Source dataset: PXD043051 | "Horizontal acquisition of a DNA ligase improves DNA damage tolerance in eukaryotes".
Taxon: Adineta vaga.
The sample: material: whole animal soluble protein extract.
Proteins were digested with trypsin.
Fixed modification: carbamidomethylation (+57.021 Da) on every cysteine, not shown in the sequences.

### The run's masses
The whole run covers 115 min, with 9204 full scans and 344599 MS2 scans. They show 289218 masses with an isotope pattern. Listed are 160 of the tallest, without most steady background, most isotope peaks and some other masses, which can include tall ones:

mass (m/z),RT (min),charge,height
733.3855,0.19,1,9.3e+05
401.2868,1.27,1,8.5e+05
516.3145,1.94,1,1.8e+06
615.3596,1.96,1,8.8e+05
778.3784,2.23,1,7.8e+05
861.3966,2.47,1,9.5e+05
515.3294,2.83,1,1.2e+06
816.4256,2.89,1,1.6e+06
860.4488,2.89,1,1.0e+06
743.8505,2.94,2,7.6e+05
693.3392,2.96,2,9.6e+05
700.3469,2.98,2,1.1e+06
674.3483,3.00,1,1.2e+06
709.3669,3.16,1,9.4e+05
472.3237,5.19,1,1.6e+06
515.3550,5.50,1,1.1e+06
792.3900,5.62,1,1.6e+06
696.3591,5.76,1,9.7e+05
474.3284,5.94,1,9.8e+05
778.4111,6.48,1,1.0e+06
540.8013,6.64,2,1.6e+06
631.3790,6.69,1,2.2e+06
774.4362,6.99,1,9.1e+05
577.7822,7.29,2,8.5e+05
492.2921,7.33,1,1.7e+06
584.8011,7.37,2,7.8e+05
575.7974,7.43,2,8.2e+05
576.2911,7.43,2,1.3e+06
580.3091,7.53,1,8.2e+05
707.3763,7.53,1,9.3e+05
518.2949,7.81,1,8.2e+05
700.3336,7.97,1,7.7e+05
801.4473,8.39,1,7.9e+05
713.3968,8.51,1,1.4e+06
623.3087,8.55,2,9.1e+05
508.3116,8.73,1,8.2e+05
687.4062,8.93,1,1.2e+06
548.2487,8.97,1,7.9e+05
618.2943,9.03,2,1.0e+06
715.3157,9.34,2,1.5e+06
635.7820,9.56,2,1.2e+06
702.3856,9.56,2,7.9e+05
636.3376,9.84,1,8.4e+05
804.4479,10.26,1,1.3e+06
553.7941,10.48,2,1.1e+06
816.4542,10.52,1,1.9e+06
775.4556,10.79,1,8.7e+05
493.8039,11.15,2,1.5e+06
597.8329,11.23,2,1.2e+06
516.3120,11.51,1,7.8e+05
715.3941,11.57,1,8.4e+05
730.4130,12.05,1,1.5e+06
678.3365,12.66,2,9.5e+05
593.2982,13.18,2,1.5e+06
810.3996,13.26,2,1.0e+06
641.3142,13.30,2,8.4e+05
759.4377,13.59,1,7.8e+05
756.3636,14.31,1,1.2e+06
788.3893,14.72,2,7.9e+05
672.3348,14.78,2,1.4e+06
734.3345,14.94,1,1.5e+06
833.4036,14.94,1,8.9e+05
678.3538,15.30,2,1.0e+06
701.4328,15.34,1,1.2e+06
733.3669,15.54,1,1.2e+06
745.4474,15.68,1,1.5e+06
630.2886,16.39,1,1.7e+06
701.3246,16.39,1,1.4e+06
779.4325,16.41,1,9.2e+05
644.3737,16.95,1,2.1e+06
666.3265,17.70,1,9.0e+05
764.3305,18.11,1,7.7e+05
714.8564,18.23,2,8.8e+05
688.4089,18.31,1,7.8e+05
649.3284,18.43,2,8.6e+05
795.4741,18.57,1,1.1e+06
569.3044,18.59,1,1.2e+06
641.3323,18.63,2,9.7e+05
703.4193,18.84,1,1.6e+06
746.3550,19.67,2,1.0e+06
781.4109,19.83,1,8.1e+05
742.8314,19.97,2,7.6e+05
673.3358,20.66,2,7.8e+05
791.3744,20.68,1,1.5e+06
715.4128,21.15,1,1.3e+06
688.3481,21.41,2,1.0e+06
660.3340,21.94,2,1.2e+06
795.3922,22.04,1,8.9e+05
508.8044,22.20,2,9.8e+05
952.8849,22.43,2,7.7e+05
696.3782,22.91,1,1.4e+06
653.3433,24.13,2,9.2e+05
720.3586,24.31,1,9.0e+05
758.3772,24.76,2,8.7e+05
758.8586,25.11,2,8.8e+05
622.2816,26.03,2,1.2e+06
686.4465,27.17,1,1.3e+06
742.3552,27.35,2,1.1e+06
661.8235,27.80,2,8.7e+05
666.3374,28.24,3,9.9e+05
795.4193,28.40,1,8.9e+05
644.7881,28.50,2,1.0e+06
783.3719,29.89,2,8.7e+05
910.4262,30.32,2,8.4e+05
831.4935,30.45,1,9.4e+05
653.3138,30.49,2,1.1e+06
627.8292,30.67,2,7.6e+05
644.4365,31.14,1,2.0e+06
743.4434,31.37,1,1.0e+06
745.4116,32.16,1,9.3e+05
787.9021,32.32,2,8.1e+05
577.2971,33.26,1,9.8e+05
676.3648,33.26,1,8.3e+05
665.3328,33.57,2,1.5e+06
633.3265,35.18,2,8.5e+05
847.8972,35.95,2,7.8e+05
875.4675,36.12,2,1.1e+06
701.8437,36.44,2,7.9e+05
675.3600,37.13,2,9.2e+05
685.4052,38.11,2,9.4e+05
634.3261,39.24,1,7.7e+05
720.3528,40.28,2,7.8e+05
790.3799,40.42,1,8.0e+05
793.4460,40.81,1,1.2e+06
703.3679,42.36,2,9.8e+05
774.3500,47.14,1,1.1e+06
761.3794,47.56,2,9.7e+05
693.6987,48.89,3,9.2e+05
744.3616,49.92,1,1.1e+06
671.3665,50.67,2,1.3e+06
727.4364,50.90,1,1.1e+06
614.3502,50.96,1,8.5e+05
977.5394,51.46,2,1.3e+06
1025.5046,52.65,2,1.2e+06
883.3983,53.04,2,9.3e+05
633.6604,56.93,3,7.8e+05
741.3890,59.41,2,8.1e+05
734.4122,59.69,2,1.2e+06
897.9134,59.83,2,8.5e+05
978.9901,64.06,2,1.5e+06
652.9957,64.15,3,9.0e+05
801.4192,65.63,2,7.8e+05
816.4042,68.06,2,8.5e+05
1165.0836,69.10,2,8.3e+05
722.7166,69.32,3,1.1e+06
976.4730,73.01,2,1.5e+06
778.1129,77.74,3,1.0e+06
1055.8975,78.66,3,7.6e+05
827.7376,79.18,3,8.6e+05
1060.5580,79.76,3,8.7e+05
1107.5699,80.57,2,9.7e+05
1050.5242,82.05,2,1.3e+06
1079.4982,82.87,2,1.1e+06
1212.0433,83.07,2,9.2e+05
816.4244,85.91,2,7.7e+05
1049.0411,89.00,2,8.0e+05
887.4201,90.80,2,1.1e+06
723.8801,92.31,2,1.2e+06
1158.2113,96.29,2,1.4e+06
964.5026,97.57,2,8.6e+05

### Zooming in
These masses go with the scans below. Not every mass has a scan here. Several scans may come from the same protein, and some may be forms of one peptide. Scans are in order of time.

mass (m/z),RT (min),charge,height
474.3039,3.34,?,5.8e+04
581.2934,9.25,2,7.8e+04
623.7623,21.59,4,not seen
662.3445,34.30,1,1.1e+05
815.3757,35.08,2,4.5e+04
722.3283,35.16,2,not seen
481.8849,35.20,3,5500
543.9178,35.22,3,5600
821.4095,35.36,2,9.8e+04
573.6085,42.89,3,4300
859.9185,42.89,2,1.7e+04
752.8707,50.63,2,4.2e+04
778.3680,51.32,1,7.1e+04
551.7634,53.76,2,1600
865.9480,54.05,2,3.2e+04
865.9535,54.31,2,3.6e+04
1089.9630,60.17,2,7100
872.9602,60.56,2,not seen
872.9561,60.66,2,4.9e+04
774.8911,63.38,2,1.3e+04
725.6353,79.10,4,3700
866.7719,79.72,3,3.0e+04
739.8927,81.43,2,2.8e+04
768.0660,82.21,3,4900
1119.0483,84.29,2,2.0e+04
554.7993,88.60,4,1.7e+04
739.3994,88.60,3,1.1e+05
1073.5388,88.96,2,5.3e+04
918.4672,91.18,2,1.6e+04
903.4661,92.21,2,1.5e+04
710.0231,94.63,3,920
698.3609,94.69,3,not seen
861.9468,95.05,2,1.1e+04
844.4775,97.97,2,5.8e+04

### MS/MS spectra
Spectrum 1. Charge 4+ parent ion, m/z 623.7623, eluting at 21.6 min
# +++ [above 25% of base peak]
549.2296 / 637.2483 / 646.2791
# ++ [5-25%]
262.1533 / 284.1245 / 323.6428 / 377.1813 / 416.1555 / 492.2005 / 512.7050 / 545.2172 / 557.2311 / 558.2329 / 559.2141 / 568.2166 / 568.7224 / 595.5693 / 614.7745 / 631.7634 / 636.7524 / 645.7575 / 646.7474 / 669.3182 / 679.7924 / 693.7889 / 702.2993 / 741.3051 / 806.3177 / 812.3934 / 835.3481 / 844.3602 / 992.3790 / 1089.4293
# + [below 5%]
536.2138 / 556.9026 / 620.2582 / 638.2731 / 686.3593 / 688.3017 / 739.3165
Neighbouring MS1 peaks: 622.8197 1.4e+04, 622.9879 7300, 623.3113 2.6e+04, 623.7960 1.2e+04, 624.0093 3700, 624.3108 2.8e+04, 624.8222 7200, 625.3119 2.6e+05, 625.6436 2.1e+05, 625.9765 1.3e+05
Suggested sequence: QDFHHQCAEHLPADCPGDDSR, 99%
Identified fragments: 262.1533 y(2), 284.1245 internal PAD, 323.6428 y(6) 2+, 377.1813 y(3), 492.2005 y(4), 512.7050 b(8) 2+, 536.2138 y(10)-H2O 2+, 545.2172 y(10) 2+, 549.2296 y(5), 568.2166 b(9)-H2O 2+, 568.7224 b(9)-NH3 2+, 636.7524 b(10)-H2O 2+, 637.2483 b(10)-NH3 2+, 645.7575 b(10) 2+, 646.2791 y(6), 693.7889 b(11)-NH3 2+, 702.2993 b(11) 2+, 806.3177 y(7), 835.3481 b(14)-NH3 2+, 992.3790 y(9), 1089.4293 y(10)

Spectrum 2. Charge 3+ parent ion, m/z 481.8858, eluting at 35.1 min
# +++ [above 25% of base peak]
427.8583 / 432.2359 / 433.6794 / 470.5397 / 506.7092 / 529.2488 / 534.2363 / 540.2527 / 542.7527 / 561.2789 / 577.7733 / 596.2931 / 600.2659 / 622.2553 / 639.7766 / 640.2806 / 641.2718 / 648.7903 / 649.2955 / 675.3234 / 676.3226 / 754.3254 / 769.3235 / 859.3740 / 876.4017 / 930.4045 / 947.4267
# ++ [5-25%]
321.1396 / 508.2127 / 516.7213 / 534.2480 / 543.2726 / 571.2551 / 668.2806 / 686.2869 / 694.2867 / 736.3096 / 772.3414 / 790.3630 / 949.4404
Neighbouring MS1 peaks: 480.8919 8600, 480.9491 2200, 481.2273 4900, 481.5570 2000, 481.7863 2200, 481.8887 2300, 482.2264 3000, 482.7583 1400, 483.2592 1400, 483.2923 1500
Suggested sequence: FPDHASNNEWAR, 99%
Identified fragments: 432.2359 y(3), 433.6794 b(8)-NH3 2+, 506.7092 b(9) 2+, 508.2127 internal PDHAS, 534.2363 y(9)-NH3 2+, 542.7527 y(9) 2+, 543.2726 y(4)-H2O, 561.2789 y(4), 600.2659 y(10) 2+, 622.2553 internal PDHASN, 639.7766 y(11)-H2O 2+, 640.2806 y(11)-NH3 2+, 648.7903 y(11) 2+, 649.2955 y(11) 2+ 13C, 675.3234 y(5), 769.3235 b(7), 772.3414 y(6)-NH3, 859.3740 y(7)-NH3, 876.4017 y(7), 930.4045 y(8)-NH3, 947.4267 y(8)

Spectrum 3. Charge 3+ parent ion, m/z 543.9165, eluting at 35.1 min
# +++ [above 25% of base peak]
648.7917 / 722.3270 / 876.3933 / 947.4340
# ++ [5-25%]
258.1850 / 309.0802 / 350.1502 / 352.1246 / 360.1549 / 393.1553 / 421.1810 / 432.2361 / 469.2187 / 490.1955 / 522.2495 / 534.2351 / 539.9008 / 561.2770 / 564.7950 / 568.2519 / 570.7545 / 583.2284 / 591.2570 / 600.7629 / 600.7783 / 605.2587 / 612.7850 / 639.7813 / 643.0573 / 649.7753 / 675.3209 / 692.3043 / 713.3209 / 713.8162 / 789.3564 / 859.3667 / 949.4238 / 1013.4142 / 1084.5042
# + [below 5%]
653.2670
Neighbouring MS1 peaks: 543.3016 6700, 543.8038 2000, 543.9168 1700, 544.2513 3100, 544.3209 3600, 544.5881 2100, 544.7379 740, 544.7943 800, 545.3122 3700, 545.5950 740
Against scan 2, this peptide measures about 186.09 Da heavier. The two peak together, so the shorter may have broken off the longer in the ion source. The peaks in common include scan 2's y(3), y(4), y(5), y(7), y(8) and y(11) 2+.
Suggested sequence: SVFPDHASNNEWAR, 99%
Identified fragments: 360.1549 internal FPD, 421.1810 internal PDHA, 432.2361 y(3), 469.2187 b(9)-H2O 2+, 534.2351 y(9)-NH3 2+, 561.2770 y(4), 591.2570 b(11)-NH3 2+, 639.7813 y(11)-H2O 2+, 648.7917 y(11) 2+, 675.3209 y(5), 713.3209 y(12)-H2O 2+, 713.8162 y(12)-NH3 2+, 722.3270 y(12) 2+, 789.3564 y(6), 859.3667 y(7)-NH3, 876.3933 y(7), 947.4340 y(8), 1084.5042 y(9)

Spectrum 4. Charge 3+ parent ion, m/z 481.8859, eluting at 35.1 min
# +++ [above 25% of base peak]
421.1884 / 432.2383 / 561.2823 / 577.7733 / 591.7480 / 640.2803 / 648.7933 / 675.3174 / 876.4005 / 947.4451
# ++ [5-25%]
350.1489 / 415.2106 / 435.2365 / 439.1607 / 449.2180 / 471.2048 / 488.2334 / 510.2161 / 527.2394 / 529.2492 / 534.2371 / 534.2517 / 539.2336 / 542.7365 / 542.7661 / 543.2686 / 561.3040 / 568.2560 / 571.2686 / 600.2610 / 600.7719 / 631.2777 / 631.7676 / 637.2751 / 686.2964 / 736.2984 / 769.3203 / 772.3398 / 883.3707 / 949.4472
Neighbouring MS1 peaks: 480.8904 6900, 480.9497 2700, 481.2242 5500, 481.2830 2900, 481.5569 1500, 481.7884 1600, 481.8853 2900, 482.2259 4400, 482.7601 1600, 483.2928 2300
The same precursor as scan 2 and at about the same time. Shared peaks include that scan's b(7), y(3), y(4), y(5), y(7), y(8), y(10) 2+ and y(11) 2+.
Suggested sequence: FPDHASNNEWAR, 99%
Identified fragments: 350.1489 internal PDH, 415.2106 y(3)-NH3, 421.1884 internal PDHA, 432.2383 y(3), 534.2371 y(9)-NH3 2+, 543.2686 y(4)-H2O, 561.2823 y(4), 568.2560 b(5), 591.7480 y(10)-NH3 2+, 600.2610 y(10) 2+, 637.2751 b(6)-H2O, 640.2803 y(11)-NH3 2+, 648.7933 y(11) 2+, 675.3174 y(5), 769.3203 b(7), 772.3398 y(6)-NH3, 876.4005 y(7), 883.3707 b(8), 947.4451 y(8)

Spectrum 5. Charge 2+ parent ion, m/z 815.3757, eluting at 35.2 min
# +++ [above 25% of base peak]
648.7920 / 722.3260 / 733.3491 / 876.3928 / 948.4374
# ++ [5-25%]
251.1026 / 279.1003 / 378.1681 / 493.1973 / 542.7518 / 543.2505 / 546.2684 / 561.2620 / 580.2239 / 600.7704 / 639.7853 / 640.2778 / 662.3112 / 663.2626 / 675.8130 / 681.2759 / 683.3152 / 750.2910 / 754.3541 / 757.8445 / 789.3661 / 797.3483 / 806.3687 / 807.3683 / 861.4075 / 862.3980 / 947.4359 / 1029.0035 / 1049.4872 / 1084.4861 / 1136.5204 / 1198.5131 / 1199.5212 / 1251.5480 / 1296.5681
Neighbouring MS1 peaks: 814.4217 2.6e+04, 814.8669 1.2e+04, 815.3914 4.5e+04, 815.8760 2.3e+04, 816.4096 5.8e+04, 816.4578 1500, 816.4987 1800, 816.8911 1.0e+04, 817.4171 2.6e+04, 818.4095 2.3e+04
The same neutral mass as scan 3, at another charge and at about the same time. The peaks in common include that scan's y(6), y(7), y(8), y(9), y(11) 2+ and y(12) 2+.
Suggested sequence: SVFPDHASNNEWAR, 99%
Identified fragments: 542.7518 y(9) 2+, 543.2505 y(9) 2+ 13C, 639.7853 y(11)-H2O 2+, 640.2778 y(11)-NH3 2+, 648.7920 y(11) 2+, 683.3152 b(6), 722.3260 y(12) 2+, 754.3541 b(7), 789.3661 y(6), 806.3687 prec-H2O 2+, 876.3928 y(7), 947.4359 y(8), 1084.4861 y(9), 1198.5131 b(11), 1199.5212 y(10), 1296.5681 y(11)

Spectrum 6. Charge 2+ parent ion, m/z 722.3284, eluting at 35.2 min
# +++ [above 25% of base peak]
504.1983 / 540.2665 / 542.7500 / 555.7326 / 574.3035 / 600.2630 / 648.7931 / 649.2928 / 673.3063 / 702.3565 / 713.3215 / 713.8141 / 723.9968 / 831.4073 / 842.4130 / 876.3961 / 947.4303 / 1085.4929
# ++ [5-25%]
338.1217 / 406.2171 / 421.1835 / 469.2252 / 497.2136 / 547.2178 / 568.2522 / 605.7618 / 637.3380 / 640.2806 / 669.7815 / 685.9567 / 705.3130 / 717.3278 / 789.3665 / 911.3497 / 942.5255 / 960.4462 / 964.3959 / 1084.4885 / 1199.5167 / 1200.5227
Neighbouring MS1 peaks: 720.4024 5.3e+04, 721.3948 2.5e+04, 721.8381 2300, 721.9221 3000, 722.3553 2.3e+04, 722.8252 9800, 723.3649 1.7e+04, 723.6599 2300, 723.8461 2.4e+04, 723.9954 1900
Same neutral mass as scan 4, at another charge and at about the same time. The peaks in common include scan 4's b(5), y(7), y(8), y(10) 2+ and y(11) 2+.
Suggested sequence: FPDHASNNEWAR, 99%
Identified fragments: 421.1835 internal PDHA, 497.2136 b(4), 542.7500 y(9) 2+, 568.2522 b(5), 600.2630 y(10) 2+, 640.2806 y(11)-NH3 2+, 648.7931 y(11) 2+, 649.2928 y(11) 2+ 13C, 713.3215 prec-H2O 2+, 713.8141 prec-NH3 2+, 789.3665 y(6), 876.3961 y(7), 947.4303 y(8), 1084.4885 y(9), 1085.4929 y(9) 13C, 1199.5167 y(10), 1200.5227 y(10) 13C

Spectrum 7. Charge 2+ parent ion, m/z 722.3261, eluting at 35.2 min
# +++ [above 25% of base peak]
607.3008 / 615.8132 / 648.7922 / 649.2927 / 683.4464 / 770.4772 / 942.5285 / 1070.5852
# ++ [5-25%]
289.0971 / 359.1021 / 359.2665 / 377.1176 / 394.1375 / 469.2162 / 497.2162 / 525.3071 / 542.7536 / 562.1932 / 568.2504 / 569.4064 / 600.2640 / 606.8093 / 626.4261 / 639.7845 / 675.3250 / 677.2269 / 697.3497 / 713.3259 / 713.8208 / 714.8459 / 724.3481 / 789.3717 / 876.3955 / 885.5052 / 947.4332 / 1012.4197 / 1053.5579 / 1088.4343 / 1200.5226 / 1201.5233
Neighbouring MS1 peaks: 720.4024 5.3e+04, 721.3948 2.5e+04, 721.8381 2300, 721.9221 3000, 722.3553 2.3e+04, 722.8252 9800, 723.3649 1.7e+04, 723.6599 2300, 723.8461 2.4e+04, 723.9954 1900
Same neutral mass as scan 4, in a different charge state and at about the same time. Recurring here: scan 4's b(5), y(5), y(7), y(8), y(10) 2+ and y(11) 2+.
Suggested sequence: FPDHASNNEWAR, 99%
Identified fragments: 497.2162 b(4), 542.7536 y(9) 2+, 568.2504 b(5), 600.2640 y(10) 2+, 639.7845 y(11)-H2O 2+, 648.7922 y(11) 2+, 649.2927 y(11) 2+ 13C, 675.3250 y(5), 713.3259 prec-H2O 2+, 713.8208 prec-NH3 2+, 789.3717 y(6), 876.3955 y(7), 947.4332 y(8), 1012.4197 b(9)

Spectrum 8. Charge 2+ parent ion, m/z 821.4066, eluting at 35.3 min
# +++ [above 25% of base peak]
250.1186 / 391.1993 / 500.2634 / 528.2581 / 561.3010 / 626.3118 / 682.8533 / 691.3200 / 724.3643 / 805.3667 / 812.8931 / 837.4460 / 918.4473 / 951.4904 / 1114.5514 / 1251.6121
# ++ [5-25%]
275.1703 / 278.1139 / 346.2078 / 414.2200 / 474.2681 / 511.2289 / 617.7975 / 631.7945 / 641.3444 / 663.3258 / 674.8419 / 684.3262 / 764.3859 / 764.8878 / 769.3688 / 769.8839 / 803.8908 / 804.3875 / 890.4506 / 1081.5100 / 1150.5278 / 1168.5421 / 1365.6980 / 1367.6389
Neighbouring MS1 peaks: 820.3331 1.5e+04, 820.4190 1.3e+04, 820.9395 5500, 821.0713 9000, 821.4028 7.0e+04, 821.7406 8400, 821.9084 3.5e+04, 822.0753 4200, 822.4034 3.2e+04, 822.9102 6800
Suggested sequence: NYLHYNLYSQAQK, 99%
Identified fragments: 250.1186 a(2), 275.1703 y(2), 278.1139 b(2), 346.2078 y(3), 391.1993 b(3), 474.2681 y(4), 500.2634 a(4), 511.2289 b(4)-NH3, 528.2581 b(4), 561.3010 y(5), 617.7975 y(10)-NH3 2+, 626.3118 y(10) 2+, 663.3258 a(5), 682.8533 y(11) 2+, 684.3262 b(11) 2+, 691.3200 b(5), 724.3643 y(6), 764.3859 y(12) 2+, 764.8878 y(12) 2+ 13C, 805.3667 b(6), 812.8931 prec-NH3 2+, 837.4460 y(7), 890.4506 a(7), 918.4473 b(7), 951.4904 y(8), 1081.5100 b(8), 1114.5514 y(9), 1150.5278 b(9)-H2O, 1168.5421 b(9), 1251.6121 y(10), 1367.6389 b(11)

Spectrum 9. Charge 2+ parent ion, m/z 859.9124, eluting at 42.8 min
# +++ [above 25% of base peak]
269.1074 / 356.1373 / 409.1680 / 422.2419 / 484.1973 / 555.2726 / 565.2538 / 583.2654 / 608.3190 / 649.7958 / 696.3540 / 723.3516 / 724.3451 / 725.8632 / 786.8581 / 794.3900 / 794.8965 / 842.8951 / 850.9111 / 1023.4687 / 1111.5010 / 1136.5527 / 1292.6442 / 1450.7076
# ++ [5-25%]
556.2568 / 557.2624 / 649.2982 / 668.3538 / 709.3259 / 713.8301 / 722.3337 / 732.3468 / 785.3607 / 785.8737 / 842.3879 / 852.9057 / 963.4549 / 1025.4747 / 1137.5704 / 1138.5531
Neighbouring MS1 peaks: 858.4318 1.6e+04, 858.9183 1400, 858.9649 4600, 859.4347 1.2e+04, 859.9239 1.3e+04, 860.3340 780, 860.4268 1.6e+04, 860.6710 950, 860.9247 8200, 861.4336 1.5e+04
Suggested sequence: MHSAGVIYHDWFQK, 99%
Identified fragments: 269.1074 b(2), 356.1373 b(3), 409.1680 b(4)-H2O, 422.2419 y(3), 484.1973 b(5), 555.2726 a(6), 556.2568 b(10) 2+, 565.2538 b(6)-H2O, 583.2654 b(6), 608.3190 y(4), 649.2982 b(11) 2+, 668.3538 a(7), 696.3540 b(7), 713.8301 b(12)-H2O 2+, 723.3516 y(5), 725.8632 y(12) 2+, 785.8737 y(13)-NH3 2+, 786.8581 b(13) 2+, 794.3900 y(13) 2+, 794.8965 y(13) 2+ 13C, 842.3879 y(6)-H2O, 850.9111 prec-H2O 2+, 1023.4687 y(7), 1111.5010 b(10), 1136.5527 y(8), 1292.6442 y(10), 1450.7076 y(12)

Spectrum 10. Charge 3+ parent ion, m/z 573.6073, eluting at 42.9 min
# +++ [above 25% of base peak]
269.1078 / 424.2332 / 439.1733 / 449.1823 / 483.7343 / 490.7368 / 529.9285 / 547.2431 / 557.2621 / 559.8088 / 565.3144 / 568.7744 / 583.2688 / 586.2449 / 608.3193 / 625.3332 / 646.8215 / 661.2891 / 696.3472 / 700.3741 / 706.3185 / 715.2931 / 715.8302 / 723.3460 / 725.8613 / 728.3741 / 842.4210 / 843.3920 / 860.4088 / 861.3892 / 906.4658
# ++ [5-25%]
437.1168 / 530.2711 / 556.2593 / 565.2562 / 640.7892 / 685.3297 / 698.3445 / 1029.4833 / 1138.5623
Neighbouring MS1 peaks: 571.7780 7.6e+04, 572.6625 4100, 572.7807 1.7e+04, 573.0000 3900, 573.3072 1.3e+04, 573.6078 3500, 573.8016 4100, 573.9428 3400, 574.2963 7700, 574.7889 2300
The same neutral mass as scan 9, at another charge and at about the same time. Recurring here: that scan's b(2), b(6), b(7), b(10) 2+, y(4), y(5) and y(12) 2+.
Suggested sequence: MHSAGVIYHDWFQK, 99%
Identified fragments: 269.1078 b(2), 439.1733 internal HDW, 449.1823 internal DWF, 529.9285 y(13) 3+, 547.2431 b(10)-H2O 2+, 556.2593 b(10) 2+, 565.2562 b(6)-H2O, 568.7744 y(8) 2+, 583.2688 b(6), 586.2449 internal HDWF, 608.3193 y(4), 646.8215 y(10) 2+, 696.3472 b(7), 706.3185 y(5)-NH3, 723.3460 y(5), 725.8613 y(12) 2+, 843.3920 y(6)-NH3, 860.4088 y(6)

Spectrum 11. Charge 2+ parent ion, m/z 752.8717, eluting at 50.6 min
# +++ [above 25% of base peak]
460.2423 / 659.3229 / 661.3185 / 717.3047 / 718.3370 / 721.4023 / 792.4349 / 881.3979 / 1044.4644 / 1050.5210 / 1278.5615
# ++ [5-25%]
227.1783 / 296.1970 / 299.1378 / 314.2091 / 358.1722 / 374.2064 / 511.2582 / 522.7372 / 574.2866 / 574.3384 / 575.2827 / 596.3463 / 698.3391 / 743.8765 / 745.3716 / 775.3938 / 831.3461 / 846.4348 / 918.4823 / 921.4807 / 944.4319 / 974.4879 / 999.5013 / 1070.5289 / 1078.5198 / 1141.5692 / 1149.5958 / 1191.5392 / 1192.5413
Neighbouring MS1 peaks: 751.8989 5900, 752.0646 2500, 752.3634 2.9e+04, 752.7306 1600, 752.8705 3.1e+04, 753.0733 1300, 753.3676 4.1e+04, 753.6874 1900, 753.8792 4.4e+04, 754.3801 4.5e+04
Suggested sequence: LISFYYGSNPSEK, 99%
Identified fragments: 227.1783 b(2), 296.1970 b(3)-H2O, 299.1378 internal SNP, 314.2091 b(3), 460.2423 y(4), 511.2582 internal ISFY, 522.7372 y(9) 2+, 574.2866 y(5), 661.3185 y(6), 718.3370 y(7), 743.8765 prec-H2O 2+, 881.3979 y(8), 1044.4644 y(9), 1191.5392 y(10), 1192.5413 y(10) 13C, 1278.5615 y(11)

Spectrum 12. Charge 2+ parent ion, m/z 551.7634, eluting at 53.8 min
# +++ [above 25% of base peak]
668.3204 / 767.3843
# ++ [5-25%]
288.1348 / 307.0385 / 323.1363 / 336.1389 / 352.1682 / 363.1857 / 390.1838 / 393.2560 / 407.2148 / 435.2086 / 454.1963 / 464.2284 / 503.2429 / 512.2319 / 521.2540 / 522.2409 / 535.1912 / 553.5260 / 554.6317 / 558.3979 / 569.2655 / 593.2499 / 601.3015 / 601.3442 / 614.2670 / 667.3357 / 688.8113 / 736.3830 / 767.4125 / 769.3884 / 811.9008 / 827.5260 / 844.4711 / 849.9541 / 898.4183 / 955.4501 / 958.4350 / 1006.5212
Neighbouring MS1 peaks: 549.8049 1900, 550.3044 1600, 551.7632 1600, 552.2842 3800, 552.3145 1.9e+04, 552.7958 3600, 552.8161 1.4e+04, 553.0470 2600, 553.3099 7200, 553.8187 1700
Suggested sequence: FGMVFGGTMR, 99%
Identified fragments: 336.1389 b(3), 390.1838 y(3)-NH3, 407.2148 y(3), 435.2086 b(4), 464.2284 y(4), 503.2429 y(5)-H2O, 521.2540 y(5), 668.3204 y(6), 767.3843 y(7), 898.4183 y(8), 955.4501 y(9)

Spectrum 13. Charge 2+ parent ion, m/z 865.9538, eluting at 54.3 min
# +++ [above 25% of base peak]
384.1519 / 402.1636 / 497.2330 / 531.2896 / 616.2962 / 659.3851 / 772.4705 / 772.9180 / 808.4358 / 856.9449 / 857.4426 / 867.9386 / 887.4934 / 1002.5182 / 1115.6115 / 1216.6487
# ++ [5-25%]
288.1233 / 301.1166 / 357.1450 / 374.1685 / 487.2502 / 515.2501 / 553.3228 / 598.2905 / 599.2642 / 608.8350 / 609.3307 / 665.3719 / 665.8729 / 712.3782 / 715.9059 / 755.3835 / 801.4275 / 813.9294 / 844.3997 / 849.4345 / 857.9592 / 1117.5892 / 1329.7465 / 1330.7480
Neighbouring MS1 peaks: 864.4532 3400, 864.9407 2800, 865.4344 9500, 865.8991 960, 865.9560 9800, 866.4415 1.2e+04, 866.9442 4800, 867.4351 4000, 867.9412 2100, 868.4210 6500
Suggested sequence: DANTLTLDDIKEQVR, 99%
Identified fragments: 301.1166 b(3), 374.1685 a(4), 384.1519 b(4)-H2O, 402.1636 b(4), 487.2502 a(5), 497.2330 b(5)-H2O, 515.2501 b(5), 531.2896 y(4), 598.2905 b(6)-H2O, 599.2642 b(6)-NH3, 608.8350 y(10) 2+, 616.2962 b(6), 659.3851 y(5), 665.3719 y(11) 2+, 665.8729 y(11) 2+ 13C, 715.9059 y(12) 2+, 772.4705 y(6), 772.9180 y(13) 2+, 808.4358 y(14) 2+, 844.3997 b(8), 856.9449 prec-H2O 2+, 857.4426 prec-NH3 2+, 887.4934 y(7), 1002.5182 y(8), 1115.6115 y(9), 1216.6487 y(10), 1329.7465 y(11), 1330.7480 y(11) 13C

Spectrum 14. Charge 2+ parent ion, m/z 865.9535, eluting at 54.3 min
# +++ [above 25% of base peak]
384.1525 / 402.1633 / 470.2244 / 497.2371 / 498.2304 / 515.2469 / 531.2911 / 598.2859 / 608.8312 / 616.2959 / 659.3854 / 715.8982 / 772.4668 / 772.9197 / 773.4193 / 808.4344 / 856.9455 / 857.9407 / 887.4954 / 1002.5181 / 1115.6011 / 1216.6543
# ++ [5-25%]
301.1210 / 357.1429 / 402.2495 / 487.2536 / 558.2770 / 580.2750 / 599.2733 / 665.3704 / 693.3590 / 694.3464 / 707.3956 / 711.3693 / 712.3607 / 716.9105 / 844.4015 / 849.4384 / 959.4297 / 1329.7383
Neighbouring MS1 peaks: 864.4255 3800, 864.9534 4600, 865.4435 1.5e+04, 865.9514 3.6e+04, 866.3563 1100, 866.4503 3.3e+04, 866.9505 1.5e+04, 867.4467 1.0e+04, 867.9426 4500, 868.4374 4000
The same precursor as scan 13 and at about the same time. Shared peaks include that scan's y(9), y(10), y(10) 2+, y(11), y(11) 2+, y(12) 2+, y(13) 2+ and y(14) 2+.
Suggested sequence: DANTLTLDDIKEQVR, 99%
Identified fragments: 384.1525 b(4)-H2O, 402.1633 b(4), 402.2495 y(3), 487.2536 a(5), 497.2371 b(5)-H2O, 515.2469 b(5), 531.2911 y(4), 598.2859 b(6)-H2O, 599.2733 b(6)-NH3, 608.8312 y(10) 2+, 616.2959 b(6), 659.3854 y(5), 665.3704 y(11) 2+, 711.3693 b(7)-H2O, 712.3607 b(7)-NH3, 715.8982 y(12) 2+, 772.4668 y(6), 772.9197 y(13) 2+, 773.4193 y(13) 2+ 13C, 808.4344 y(14) 2+, 844.4015 b(8), 856.9455 prec-H2O 2+, 887.4954 y(7), 959.4297 b(9), 1002.5181 y(8), 1115.6011 y(9), 1216.6543 y(10), 1329.7383 y(11)

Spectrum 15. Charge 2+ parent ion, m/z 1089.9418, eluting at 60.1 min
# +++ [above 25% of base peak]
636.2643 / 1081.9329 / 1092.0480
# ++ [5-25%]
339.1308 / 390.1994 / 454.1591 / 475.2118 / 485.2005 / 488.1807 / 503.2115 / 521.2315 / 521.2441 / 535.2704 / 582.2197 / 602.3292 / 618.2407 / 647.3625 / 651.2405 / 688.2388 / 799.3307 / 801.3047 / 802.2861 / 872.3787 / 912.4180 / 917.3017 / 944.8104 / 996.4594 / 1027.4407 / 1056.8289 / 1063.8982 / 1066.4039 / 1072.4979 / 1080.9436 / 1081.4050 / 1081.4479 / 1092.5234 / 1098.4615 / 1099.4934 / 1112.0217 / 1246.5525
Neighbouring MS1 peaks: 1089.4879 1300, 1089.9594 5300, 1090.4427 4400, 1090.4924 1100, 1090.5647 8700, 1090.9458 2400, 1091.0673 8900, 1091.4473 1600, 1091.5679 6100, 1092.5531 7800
Suggested sequence: TGTENDSNDFADLYDMNEK, 99%
Identified fragments: 390.1994 y(3), 485.2005 b(5)-H2O, 503.2115 b(5), 521.2441 y(4), 618.2407 b(6), 636.2643 y(5), 688.2388 b(7)-NH3, 799.3307 y(6), 801.3047 b(8)-H2O, 802.2861 b(8)-NH3, 912.4180 y(7), 917.3017 b(9)-NH3, 1027.4407 y(8), 1080.9436 prec-H2O 2+, 1081.4050 b(10), 1081.4479 prec-NH3 2+, 1098.4615 y(9)

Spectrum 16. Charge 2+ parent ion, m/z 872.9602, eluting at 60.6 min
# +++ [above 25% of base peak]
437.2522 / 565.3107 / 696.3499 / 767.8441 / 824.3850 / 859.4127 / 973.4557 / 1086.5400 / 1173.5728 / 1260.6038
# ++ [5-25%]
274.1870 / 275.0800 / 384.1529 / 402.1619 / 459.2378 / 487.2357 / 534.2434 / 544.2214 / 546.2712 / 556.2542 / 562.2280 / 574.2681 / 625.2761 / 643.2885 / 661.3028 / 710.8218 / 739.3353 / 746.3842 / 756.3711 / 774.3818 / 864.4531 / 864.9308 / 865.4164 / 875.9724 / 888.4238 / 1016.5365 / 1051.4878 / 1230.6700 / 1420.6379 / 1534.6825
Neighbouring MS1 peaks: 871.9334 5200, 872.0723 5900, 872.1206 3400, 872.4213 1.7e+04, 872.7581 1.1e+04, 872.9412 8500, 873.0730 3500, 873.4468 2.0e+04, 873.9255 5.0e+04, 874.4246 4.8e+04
Suggested sequence: no peptide assigned

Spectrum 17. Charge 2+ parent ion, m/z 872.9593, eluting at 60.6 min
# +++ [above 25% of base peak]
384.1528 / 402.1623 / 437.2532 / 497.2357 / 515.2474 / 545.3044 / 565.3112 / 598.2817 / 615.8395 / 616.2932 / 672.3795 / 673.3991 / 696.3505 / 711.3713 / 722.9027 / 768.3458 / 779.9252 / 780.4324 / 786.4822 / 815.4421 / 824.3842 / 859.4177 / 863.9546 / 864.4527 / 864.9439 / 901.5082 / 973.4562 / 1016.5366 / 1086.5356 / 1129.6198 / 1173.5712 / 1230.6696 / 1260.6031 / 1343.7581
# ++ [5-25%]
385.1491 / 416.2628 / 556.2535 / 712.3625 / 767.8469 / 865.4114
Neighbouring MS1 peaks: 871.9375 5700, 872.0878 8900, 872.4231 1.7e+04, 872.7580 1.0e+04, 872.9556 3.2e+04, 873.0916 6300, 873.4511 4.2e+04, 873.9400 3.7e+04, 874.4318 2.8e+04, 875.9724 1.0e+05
Suggested sequence: DANTLTLDDIKE[+14.0157]QVR, 50% / DANTLTLDDIKEQVR[+14.0157], 40% / another sequence or form, 10%
These differ only in where the modification sits.
Identified fragments under the best match: 384.1528 b(4)-H2O, 402.1623 b(4), 497.2357 b(5)-H2O, 515.2474 b(5), 545.3044 y(4), 565.3112 y(9) 2+, 598.2817 b(6)-H2O, 615.8395 y(10) 2+, 616.2932 b(6), 672.3795 y(11) 2+, 673.3991 y(5), 711.3713 b(7)-H2O, 722.9027 y(12) 2+, 779.9252 y(13) 2+, 780.4324 y(13) 2+ 13C, 786.4822 y(6), 815.4421 y(14) 2+, 863.9546 prec-H2O 2+, 864.4527 prec-H2O 2+ 13C, 901.5082 y(7), 1016.5366 y(8), 1129.6198 y(9), 1230.6696 y(10), 1343.7581 y(11)

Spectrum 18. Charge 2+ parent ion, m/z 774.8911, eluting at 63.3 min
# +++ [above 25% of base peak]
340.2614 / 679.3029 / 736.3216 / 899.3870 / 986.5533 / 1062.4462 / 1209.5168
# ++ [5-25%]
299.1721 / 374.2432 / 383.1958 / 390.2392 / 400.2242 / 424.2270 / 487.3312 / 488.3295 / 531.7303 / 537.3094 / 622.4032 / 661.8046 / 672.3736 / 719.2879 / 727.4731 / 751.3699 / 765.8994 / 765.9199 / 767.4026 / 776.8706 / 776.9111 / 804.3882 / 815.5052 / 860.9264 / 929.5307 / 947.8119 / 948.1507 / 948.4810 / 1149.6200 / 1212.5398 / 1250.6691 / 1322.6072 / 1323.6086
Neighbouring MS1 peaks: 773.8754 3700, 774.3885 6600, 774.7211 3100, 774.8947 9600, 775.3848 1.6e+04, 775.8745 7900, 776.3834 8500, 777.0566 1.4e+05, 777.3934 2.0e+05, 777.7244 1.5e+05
Suggested sequence: LILFYYGSNSSER, 99%
Identified fragments: 340.2614 b(3), 374.2432 internal ILF, 424.2270 internal LFY, 487.3312 b(4), 531.7303 y(9) 2+, 537.3094 internal ILFY, 661.8046 y(11) 2+, 679.3029 y(6), 719.2879 y(7)-NH3, 736.3216 y(7), 899.3870 y(8), 1062.4462 y(9), 1209.5168 y(10), 1322.6072 y(11), 1323.6086 y(11) 13C

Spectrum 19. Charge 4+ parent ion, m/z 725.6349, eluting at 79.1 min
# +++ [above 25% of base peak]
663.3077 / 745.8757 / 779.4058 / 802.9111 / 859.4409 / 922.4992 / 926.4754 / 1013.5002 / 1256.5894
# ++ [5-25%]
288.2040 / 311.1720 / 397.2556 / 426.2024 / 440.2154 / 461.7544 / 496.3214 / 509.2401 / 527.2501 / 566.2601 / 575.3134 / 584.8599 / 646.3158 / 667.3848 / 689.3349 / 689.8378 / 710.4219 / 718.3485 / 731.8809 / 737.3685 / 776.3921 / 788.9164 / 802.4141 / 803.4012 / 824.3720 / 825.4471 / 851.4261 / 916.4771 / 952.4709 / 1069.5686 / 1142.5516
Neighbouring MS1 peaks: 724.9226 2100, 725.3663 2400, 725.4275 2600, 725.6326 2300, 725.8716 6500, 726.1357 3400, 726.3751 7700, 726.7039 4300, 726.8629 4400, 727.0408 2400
Suggested sequence: NIAHCDLKPDNVLINIFPDDVVHLK, 99%
Identified fragments: 397.2556 y(3), 461.7544 y(8) 2+, 496.3214 y(4), 663.3077 internal PDDVVH, 689.3349 b(12) 2+, 689.8378 b(12) 2+ 13C, 710.4219 y(6), 737.3685 b(13)-NH3 2+, 745.8757 b(13) 2+, 802.4141 b(14) 2+, 802.9111 b(14) 2+ 13C, 824.3720 b(7), 825.4471 y(7), 859.4409 b(15) 2+, 922.4992 y(8), 952.4709 b(8), 1069.5686 y(9)

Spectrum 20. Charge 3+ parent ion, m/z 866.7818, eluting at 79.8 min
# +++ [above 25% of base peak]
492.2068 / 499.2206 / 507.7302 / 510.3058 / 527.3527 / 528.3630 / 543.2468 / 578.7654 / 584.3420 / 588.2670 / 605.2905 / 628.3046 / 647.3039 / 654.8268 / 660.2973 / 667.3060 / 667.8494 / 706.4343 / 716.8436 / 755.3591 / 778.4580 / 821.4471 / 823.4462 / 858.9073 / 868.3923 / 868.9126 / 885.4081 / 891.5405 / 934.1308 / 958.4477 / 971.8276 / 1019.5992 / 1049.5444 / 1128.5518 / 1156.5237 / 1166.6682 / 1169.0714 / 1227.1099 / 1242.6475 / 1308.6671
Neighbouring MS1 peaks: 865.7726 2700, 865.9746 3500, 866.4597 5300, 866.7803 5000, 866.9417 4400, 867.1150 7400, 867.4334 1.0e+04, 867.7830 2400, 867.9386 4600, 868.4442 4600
Suggested sequence: DRENIEQEAAYLFQLNHPGILK, 99%
Identified fragments: 507.7302 b(8) 2+, 510.3058 y(9) 2+, 527.3527 y(5), 543.2468 b(9) 2+, 578.7654 b(10) 2+, 628.3046 b(5), 660.2973 b(11) 2+, 716.8436 b(12) 2+, 778.4580 y(7), 885.4081 b(7), 891.5405 y(8), 1019.5992 y(9), 1156.5237 b(10), 1166.6682 y(10)

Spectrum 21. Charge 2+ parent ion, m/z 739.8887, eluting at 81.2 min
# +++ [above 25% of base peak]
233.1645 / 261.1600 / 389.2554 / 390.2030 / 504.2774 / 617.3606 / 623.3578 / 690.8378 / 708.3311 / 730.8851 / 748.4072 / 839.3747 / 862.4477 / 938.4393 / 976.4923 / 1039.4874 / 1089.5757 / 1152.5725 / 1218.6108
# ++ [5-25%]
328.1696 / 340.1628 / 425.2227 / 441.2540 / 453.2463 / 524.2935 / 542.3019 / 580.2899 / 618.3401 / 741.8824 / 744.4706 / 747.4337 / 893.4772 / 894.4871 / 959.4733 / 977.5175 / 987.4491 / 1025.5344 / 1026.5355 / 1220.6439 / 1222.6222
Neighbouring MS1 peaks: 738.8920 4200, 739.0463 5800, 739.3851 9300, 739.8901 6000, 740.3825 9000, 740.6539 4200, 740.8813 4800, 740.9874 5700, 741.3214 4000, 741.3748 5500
Suggested sequence: IFELNNMLDTIR, 99%
Identified fragments: 233.1645 a(2), 261.1600 b(2), 389.2554 y(3), 390.2030 b(3), 504.2774 y(4), 617.3606 y(5), 730.8851 prec-H2O 2+, 748.4072 y(6), 862.4477 y(7), 959.4733 y(8)-NH3, 976.4923 y(8), 1089.5757 y(9), 1218.6108 y(10)

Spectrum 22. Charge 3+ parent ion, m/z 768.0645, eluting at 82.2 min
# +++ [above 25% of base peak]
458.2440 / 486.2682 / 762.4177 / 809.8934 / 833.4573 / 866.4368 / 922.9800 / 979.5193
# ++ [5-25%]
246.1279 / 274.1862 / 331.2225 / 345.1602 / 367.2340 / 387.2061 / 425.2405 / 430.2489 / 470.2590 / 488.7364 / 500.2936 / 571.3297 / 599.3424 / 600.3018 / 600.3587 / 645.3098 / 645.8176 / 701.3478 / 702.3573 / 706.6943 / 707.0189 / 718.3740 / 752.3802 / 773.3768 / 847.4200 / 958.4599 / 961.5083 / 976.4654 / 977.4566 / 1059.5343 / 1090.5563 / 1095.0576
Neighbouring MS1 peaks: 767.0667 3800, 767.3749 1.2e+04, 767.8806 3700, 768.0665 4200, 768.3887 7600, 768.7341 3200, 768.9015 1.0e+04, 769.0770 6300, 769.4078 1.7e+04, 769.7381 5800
Suggested sequence: LACLLLDTINEAVQS[+27.9949]TNDRK, 15% / LACLLLDTINEAVQST[+27.9949]NDRK, 15% / another sequence or form, 70%
These differ only in where the modification sits.
Identified fragments under the best match: 345.1602 b(3), 387.2061 internal CLL, 430.2489 a(4), 458.2440 b(4), 500.2936 internal CLLL, 571.3297 b(5), 645.3098 y(11) 2+, 706.6943 y(18) 3+, 752.3802 y(13) 2+, 809.8934 y(14) 2+, 866.4368 y(15) 2+, 922.9800 y(16) 2+, 958.4599 y(8)-NH3, 979.5193 y(17) 2+, 1059.5343 y(18) 2+, 1095.0576 y(19) 2+

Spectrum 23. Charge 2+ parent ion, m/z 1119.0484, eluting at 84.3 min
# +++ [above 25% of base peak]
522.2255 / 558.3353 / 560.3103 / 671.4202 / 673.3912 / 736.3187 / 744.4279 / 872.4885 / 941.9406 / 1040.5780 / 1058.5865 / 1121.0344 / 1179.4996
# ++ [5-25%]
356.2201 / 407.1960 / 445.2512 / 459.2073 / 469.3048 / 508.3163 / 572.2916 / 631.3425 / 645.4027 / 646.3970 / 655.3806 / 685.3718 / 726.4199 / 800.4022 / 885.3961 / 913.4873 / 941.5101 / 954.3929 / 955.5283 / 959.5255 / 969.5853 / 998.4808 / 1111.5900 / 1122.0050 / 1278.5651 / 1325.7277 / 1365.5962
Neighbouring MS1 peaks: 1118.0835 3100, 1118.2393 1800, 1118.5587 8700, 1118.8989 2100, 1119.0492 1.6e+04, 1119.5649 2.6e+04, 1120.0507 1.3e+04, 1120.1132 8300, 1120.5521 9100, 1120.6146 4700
Suggested sequence: EILLGFAQSVSQPMDVDMEK, 99%
Identified fragments: 356.2201 b(3), 407.1960 y(3), 469.3048 b(4), 508.3163 b(5)-H2O, 522.2255 y(4), 655.3806 b(6)-H2O, 673.3912 b(6), 726.4199 b(7)-H2O, 736.3187 y(6), 744.4279 b(7), 872.4885 b(8), 941.5101 b(9)-H2O, 959.5255 b(9), 1040.5780 b(10)-H2O, 1058.5865 b(10), 1179.4996 y(10), 1278.5651 y(11), 1365.5962 y(12)

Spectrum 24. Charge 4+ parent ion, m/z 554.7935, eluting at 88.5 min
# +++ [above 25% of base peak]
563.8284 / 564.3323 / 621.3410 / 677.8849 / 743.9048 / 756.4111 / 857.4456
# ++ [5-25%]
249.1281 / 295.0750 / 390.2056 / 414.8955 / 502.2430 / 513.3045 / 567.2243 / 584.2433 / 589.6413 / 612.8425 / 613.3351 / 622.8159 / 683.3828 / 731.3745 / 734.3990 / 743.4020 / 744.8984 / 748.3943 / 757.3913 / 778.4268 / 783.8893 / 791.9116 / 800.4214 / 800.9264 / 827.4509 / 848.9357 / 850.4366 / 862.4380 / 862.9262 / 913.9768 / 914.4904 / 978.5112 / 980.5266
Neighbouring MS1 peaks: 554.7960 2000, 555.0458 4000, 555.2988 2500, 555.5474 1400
Suggested sequence: IFELNNMLDTIRPFLHSR, 99%
Identified fragments: 390.2056 b(3), 513.3045 y(8) 2+, 563.8284 y(9) 2+, 564.3323 y(9) 2+ 13C, 621.3410 y(10) 2+, 677.8849 y(11) 2+, 731.3745 b(6), 734.3990 y(12)-H2O 2+, 743.4020 y(12) 2+, 756.4111 y(6), 791.9116 y(13)-NH3 2+, 800.4214 y(13) 2+, 800.9264 y(13) 2+ 13C, 848.9357 y(14)-NH3 2+, 857.4456 y(14) 2+, 913.9768 y(15) 2+, 978.5112 y(16) 2+

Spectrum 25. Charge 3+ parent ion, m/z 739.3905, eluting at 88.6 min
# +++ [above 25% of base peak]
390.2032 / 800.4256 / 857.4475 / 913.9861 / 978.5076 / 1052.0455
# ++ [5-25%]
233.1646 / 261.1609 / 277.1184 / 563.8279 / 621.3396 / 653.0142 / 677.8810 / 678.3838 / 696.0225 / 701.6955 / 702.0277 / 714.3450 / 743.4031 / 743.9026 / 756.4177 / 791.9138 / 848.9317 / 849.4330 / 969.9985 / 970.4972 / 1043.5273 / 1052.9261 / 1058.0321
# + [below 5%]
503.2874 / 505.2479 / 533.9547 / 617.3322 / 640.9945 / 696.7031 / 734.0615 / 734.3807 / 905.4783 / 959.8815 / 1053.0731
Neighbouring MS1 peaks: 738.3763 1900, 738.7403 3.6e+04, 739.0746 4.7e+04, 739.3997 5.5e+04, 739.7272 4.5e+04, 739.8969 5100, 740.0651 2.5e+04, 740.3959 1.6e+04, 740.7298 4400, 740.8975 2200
The same neutral mass as scan 24, at another charge and at about the same time. Recurring here: that scan's y(9) 2+, y(10) 2+, y(11) 2+, y(12) 2+, y(13) 2+, y(14) 2+, y(15) 2+ and y(16) 2+.
Suggested sequence: IFELNNMLDTIRPFLHSR, 99%
Identified fragments: 233.1646 a(2), 261.1609 b(2), 277.1184 internal FE, 390.2032 b(3), 503.2874 b(4), 563.8279 y(9) 2+, 617.3322 b(5), 621.3396 y(10) 2+, 677.8810 y(11) 2+, 678.3838 y(11) 2+ 13C, 701.6955 y(17) 3+, 702.0277 y(17) 3+ 13C, 714.3450 b(6)-NH3, 743.4031 y(12) 2+, 743.9026 y(12) 2+ 13C, 756.4177 y(6), 791.9138 y(13)-NH3 2+, 800.4256 y(13) 2+, 848.9317 y(14)-NH3 2+, 849.4330 y(14)-NH3 2+ 13C, 857.4475 y(14) 2+, 905.4783 y(15)-NH3 2+, 913.9861 y(15) 2+, 969.9985 y(16)-NH3 2+, 970.4972 y(16)-NH3 2+ 13C, 978.5076 y(16) 2+, 1043.5273 y(17)-NH3 2+, 1052.0455 y(17) 2+

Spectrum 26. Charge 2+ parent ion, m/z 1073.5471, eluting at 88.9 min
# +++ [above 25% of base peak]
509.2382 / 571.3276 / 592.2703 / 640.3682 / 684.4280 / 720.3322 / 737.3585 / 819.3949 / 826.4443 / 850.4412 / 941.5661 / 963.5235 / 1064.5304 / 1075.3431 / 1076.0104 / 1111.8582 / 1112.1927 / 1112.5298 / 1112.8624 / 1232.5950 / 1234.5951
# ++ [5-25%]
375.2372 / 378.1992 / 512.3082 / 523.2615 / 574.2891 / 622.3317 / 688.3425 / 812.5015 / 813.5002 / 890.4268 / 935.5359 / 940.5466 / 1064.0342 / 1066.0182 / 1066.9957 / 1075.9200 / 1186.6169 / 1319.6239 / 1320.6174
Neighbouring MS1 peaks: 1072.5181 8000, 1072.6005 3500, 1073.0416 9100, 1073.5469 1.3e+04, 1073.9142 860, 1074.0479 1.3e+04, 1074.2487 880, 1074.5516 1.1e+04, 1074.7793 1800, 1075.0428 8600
Suggested sequence: LACLLLDTINEAVQSTNDR, 90%
Identified fragments: 571.3276 b(5), 592.2703 y(5), 720.3322 y(6), 819.3949 y(7), 890.4268 y(8), 1064.5304 prec-H2O 2+
Probably co-isolated: GILDLQWSPNDGNLLMSSGK, 2+, precursor 1073.04. Ions: 378.1992 y(4), 509.2382 y(5), 512.3082 b(5), 640.3682 b(6), 826.4443 b(7), 1232.5950 y(12), 1319.6239 y(13)

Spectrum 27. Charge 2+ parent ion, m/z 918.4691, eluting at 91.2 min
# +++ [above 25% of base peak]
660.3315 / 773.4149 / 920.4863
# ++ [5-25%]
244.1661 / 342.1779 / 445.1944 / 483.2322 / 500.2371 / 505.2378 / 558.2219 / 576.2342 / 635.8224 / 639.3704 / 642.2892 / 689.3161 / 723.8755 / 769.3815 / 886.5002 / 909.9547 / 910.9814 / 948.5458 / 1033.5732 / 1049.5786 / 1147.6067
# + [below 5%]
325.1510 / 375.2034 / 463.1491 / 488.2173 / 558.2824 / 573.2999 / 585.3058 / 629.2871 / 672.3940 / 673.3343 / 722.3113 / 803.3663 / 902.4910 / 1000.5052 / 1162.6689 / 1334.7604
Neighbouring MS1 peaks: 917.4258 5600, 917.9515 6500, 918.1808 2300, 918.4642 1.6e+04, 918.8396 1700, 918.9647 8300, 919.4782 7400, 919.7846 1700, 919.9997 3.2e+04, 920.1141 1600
Suggested sequence: LDTDMLNFILSNTNPK, 99%
Identified fragments: 244.1661 y(2), 375.2034 internal LNF, 445.1944 b(4), 463.1491 internal DTDM, 558.2219 b(5)-H2O, 573.2999 y(5), 576.2342 b(5), 660.3315 y(6), 689.3161 b(6), 773.4149 y(7), 803.3663 b(7), 886.5002 y(8), 909.9547 prec-NH3 2+, 1033.5732 y(9), 1147.6067 y(10)

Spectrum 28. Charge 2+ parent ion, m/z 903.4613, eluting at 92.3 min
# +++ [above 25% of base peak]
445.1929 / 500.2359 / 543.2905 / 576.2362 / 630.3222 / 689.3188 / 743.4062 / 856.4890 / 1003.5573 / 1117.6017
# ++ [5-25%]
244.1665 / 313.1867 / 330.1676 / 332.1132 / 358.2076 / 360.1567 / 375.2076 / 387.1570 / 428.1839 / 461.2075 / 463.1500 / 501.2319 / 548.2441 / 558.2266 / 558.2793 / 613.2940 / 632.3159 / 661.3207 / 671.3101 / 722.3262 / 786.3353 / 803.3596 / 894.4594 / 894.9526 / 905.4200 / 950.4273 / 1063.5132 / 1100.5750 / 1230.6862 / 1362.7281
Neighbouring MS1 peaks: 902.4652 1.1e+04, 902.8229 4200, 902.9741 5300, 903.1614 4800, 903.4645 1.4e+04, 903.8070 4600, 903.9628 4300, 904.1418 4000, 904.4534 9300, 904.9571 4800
Suggested sequence: LDTDMLNFILSNANPK, 99%
Identified fragments: 244.1665 y(2), 330.1676 b(3), 358.2076 y(3), 360.1567 internal DML, 445.1929 b(4), 461.2075 internal TDML, 463.1500 internal DTDM, 543.2905 y(5), 558.2266 b(5)-H2O, 576.2362 b(5), 613.2940 y(6)-NH3, 630.3222 y(6), 661.3207 a(6), 671.3101 b(6)-H2O, 689.3188 b(6), 743.4062 y(7), 786.3353 b(7)-NH3, 803.3596 b(7), 856.4890 y(8), 894.4594 prec-H2O 2+, 894.9526 prec-NH3 2+, 950.4273 b(8), 1003.5573 y(9), 1063.5132 b(9), 1100.5750 y(10)-NH3, 1117.6017 y(10), 1230.6862 y(11)

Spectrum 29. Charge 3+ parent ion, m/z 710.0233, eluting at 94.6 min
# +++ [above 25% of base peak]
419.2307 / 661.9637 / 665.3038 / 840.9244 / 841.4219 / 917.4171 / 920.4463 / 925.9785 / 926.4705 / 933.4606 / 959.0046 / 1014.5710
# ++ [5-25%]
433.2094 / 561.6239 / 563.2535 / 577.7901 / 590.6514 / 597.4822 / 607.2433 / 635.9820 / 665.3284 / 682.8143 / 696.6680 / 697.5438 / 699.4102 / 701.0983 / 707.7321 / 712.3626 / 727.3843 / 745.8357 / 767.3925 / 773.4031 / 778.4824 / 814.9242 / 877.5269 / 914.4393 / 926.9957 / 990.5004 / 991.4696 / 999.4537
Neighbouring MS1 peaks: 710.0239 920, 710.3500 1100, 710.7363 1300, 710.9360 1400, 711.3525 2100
Suggested sequence: FEGIFDFEQHIFLVTER as its M+1 isotope, 85% / another sequence or form, 15%
Identified fragments: 767.3925 y(12) 2+, 840.9244 y(13) 2+, 841.4219 y(13) 2+ 13C, 877.5269 y(7), 925.9785 y(15) 2+, 990.5004 y(16) 2+, 1014.5710 y(8)

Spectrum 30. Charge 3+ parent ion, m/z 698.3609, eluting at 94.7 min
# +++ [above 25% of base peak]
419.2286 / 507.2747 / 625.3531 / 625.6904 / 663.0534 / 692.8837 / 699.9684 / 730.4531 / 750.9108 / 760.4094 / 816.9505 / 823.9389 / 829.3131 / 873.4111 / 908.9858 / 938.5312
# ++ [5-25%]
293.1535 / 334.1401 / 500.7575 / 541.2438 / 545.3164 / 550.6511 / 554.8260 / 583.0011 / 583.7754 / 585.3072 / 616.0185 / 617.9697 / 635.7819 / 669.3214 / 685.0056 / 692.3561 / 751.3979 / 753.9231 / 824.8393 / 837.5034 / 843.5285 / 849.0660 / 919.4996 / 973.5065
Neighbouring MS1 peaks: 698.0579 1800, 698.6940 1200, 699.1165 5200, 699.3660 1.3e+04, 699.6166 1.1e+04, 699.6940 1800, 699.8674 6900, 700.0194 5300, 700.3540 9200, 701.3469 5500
Suggested sequence: FEGIFDFEQHILLVTER, 99%
Identified fragments: 334.1401 b(3), 554.8260 y(9) 2+, 692.3561 prec-H2O 3+, 692.8837 y(11) 2+, 730.4531 y(6), 823.9389 y(13) 2+, 843.5285 y(7), 908.9858 y(15) 2+, 973.5065 y(16) 2+

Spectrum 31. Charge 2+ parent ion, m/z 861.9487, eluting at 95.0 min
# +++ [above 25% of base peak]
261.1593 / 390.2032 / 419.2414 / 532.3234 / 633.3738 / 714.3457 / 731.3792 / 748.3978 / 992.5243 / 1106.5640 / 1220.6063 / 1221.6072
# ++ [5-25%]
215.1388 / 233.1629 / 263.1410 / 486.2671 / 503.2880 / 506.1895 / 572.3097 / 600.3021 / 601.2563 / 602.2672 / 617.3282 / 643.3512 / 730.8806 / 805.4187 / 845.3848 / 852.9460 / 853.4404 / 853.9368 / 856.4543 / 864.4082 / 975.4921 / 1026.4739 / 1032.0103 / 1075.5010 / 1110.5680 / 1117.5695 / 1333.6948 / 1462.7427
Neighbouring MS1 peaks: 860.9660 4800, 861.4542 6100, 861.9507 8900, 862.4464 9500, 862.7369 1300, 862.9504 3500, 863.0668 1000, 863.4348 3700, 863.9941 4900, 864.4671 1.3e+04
Compared with scan 21, the neutral mass is about 244.12 Da heavier. The peaks in common include that scan's b(2) and b(3). Shifted by that mass: that scan's y(3) to 633.3738 (y(5) here), y(4) to 748.3978 (y(6) here), y(6) to 992.5243 (y(8) here), y(7) to 1106.5640 (y(9) here), y(8) to 1220.6063 (y(10) here).
Suggested sequence: IFELNNMLDTIRPF, 99%
Identified fragments: 215.1388 internal TI, 233.1629 a(2), 261.1593 b(2), 263.1410 y(2), 390.2032 b(3), 419.2414 y(3), 486.2671 internal DTIR, 503.2880 b(4), 532.3234 y(4), 600.3021 b(5)-NH3, 617.3282 b(5), 633.3738 y(5), 714.3457 b(6)-NH3, 730.8806 b(12) 2+, 731.3792 b(6), 748.3978 y(6), 805.4187 y(13) 2+, 845.3848 b(7)-NH3, 852.9460 prec-H2O 2+, 853.4404 prec-NH3 2+, 853.9368 prec-NH3 2+ 13C, 975.4921 b(8), 992.5243 y(8), 1106.5640 y(9), 1220.6063 y(10), 1221.6072 y(10) 13C, 1333.6948 y(11), 1462.7427 y(12)

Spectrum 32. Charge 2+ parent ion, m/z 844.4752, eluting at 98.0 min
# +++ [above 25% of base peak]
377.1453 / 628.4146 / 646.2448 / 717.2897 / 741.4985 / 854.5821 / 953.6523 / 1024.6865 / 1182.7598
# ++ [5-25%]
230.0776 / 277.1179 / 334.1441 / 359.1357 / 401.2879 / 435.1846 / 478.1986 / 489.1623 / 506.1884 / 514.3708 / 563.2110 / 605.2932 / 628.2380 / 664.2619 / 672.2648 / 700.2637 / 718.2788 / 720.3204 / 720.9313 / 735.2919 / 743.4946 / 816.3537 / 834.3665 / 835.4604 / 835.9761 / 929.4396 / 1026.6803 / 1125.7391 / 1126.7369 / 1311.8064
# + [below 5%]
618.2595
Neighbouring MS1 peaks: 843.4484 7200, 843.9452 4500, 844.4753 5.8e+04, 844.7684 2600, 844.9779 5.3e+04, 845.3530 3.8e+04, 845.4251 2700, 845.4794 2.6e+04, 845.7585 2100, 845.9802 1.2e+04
Suggested sequence: NDFEGTAVLINLLLR, 99%
Identified fragments: 230.0776 b(2), 277.1179 internal FE, 359.1357 b(3)-H2O, 377.1453 b(3), 401.2879 y(3), 435.1846 internal FEGT, 489.1623 b(4)-NH3, 506.1884 b(4), 514.3708 y(4), 563.2110 b(5), 628.4146 y(5), 646.2448 b(6)-H2O, 664.2619 b(6), 717.2897 b(7)-H2O, 720.9313 y(13)-H2O 2+, 735.2919 b(7), 741.4985 y(6), 816.3537 b(8)-H2O, 834.3665 b(8), 835.4604 prec-H2O 2+, 854.5821 y(7), 929.4396 b(9)-H2O, 953.6523 y(8), 1024.6865 y(9), 1125.7391 y(10), 1126.7369 y(10) 13C, 1182.7598 y(11), 1311.8064 y(12)

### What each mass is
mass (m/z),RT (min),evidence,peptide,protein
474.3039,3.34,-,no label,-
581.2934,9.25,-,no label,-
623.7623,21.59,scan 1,QDFHHQCAEHLPADCPGDDSR,Protein kinase C (A0A815SD40)
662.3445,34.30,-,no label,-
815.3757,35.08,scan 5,SVFPDHASNNEWAR,26S proteasome regulatory subunit RPN3 (A0A814W6T4)
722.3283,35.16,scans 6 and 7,FPDHASNNEWAR,26S proteasome regulatory subunit RPN3 (A0A814W6T4)
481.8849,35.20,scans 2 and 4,FPDHASNNEWAR,26S proteasome regulatory subunit RPN3 (A0A814W6T4)
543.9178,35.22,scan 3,SVFPDHASNNEWAR,26S proteasome regulatory subunit RPN3 (A0A814W6T4)
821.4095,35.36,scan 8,NYLHYNLYSQAQK,26S proteasome regulatory subunit RPN3 (A0A814W6T4)
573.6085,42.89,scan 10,MHSAGVIYHDWFQK,Protein kinase C (A0A815SD40)
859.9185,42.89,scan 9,MHSAGVIYHDWFQK,Protein kinase C (A0A815SD40)
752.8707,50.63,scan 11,LISFYYGSNPSEK,a variant or close relative of 26S proteasome regulatory subunit RPN3 (A0A814W6T4)
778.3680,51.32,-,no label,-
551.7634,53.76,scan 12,FGMVFGGTMR,Protein kinase C (A0A815SD40)
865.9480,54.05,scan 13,DANTLTLDDIKEQVR,a variant or close relative of 26S proteasome regulatory subunit RPN3 (A0A814W6T4)
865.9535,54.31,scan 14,DANTLTLDDIKEQVR,a variant or close relative of 26S proteasome regulatory subunit RPN3 (A0A814W6T4)
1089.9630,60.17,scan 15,TGTENDSNDFADLYDMNEK,Protein kinase C (A0A815SD40)
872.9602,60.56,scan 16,no label,-
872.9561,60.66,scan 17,DANTLTLDDIKE[+14.0157]QVR (site uncertain),a variant or close relative of 26S proteasome regulatory subunit RPN3 (A0A814W6T4)
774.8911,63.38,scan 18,LILFYYGSNSSER,a variant or close relative of 26S proteasome regulatory subunit RPN3 (A0A814W6T4)
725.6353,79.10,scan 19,NIAHCDLKPDNVLINIFPDDVVHLK,Protein kinase C (A0A815SD40)
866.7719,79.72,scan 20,DRENIEQEAAYLFQLNHPGILK,Protein kinase C (A0A815SD40)
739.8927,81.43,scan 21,IFELNNMLDTIR,26S proteasome regulatory subunit RPN3 (A0A814W6T4)
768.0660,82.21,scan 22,LACLLLDTINEAVQS[+27.9949]TNDRK (only a guess),"a variant or close relative of Protein kinase C (A0A815SD40), if the peptide is right"
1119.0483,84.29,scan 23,EILLGFAQSVSQPMDVDMEK,26S proteasome regulatory subunit RPN3 (A0A814W6T4)
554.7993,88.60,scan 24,IFELNNMLDTIRPFLHSR,26S proteasome regulatory subunit RPN3 (A0A814W6T4)
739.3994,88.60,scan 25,IFELNNMLDTIRPFLHSR,26S proteasome regulatory subunit RPN3 (A0A814W6T4)
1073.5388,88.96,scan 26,LACLLLDTINEAVQSTNDR,a variant or close relative of Protein kinase C (A0A815SD40)
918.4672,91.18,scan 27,LDTDMLNFILSNTNPK,Protein kinase C (A0A815SD40)
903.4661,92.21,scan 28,LDTDMLNFILSNANPK,a variant or close relative of Protein kinase C (A0A815SD40)
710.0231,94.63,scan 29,FEGIFDFEQHIFLVTER as its M+1 isotope,Protein kinase C (A0A815SD40)
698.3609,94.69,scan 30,FEGIFDFEQHILLVTER,a variant or close relative of Protein kinase C (A0A815SD40)
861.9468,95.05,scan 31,IFELNNMLDTIRPF,26S proteasome regulatory subunit RPN3 (A0A814W6T4)
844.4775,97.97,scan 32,NDFEGTAVLINLLLR,26S proteasome regulatory subunit RPN3 (A0A814W6T4)

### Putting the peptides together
- Scans 1, 9, 10, 12, 15, 19, 20, 26, 27, 28, 29 and 30: 11 peptides of Protein kinase C (XAT740_LOCUS38952, A0A815SD40, Adineta ricciae) or of its close relatives. Scan 22 may belong here too.
- Scans 2, 3, 4, 5, 6, 7, 8, 11, 13, 14, 17, 18, 21, 23, 24, 25, 31 and 32: 11 peptides of 26S proteasome regulatory subunit RPN3 (BJG266_LOCUS10824, A0A814W6T4, Adineta steineri) or of its close relatives.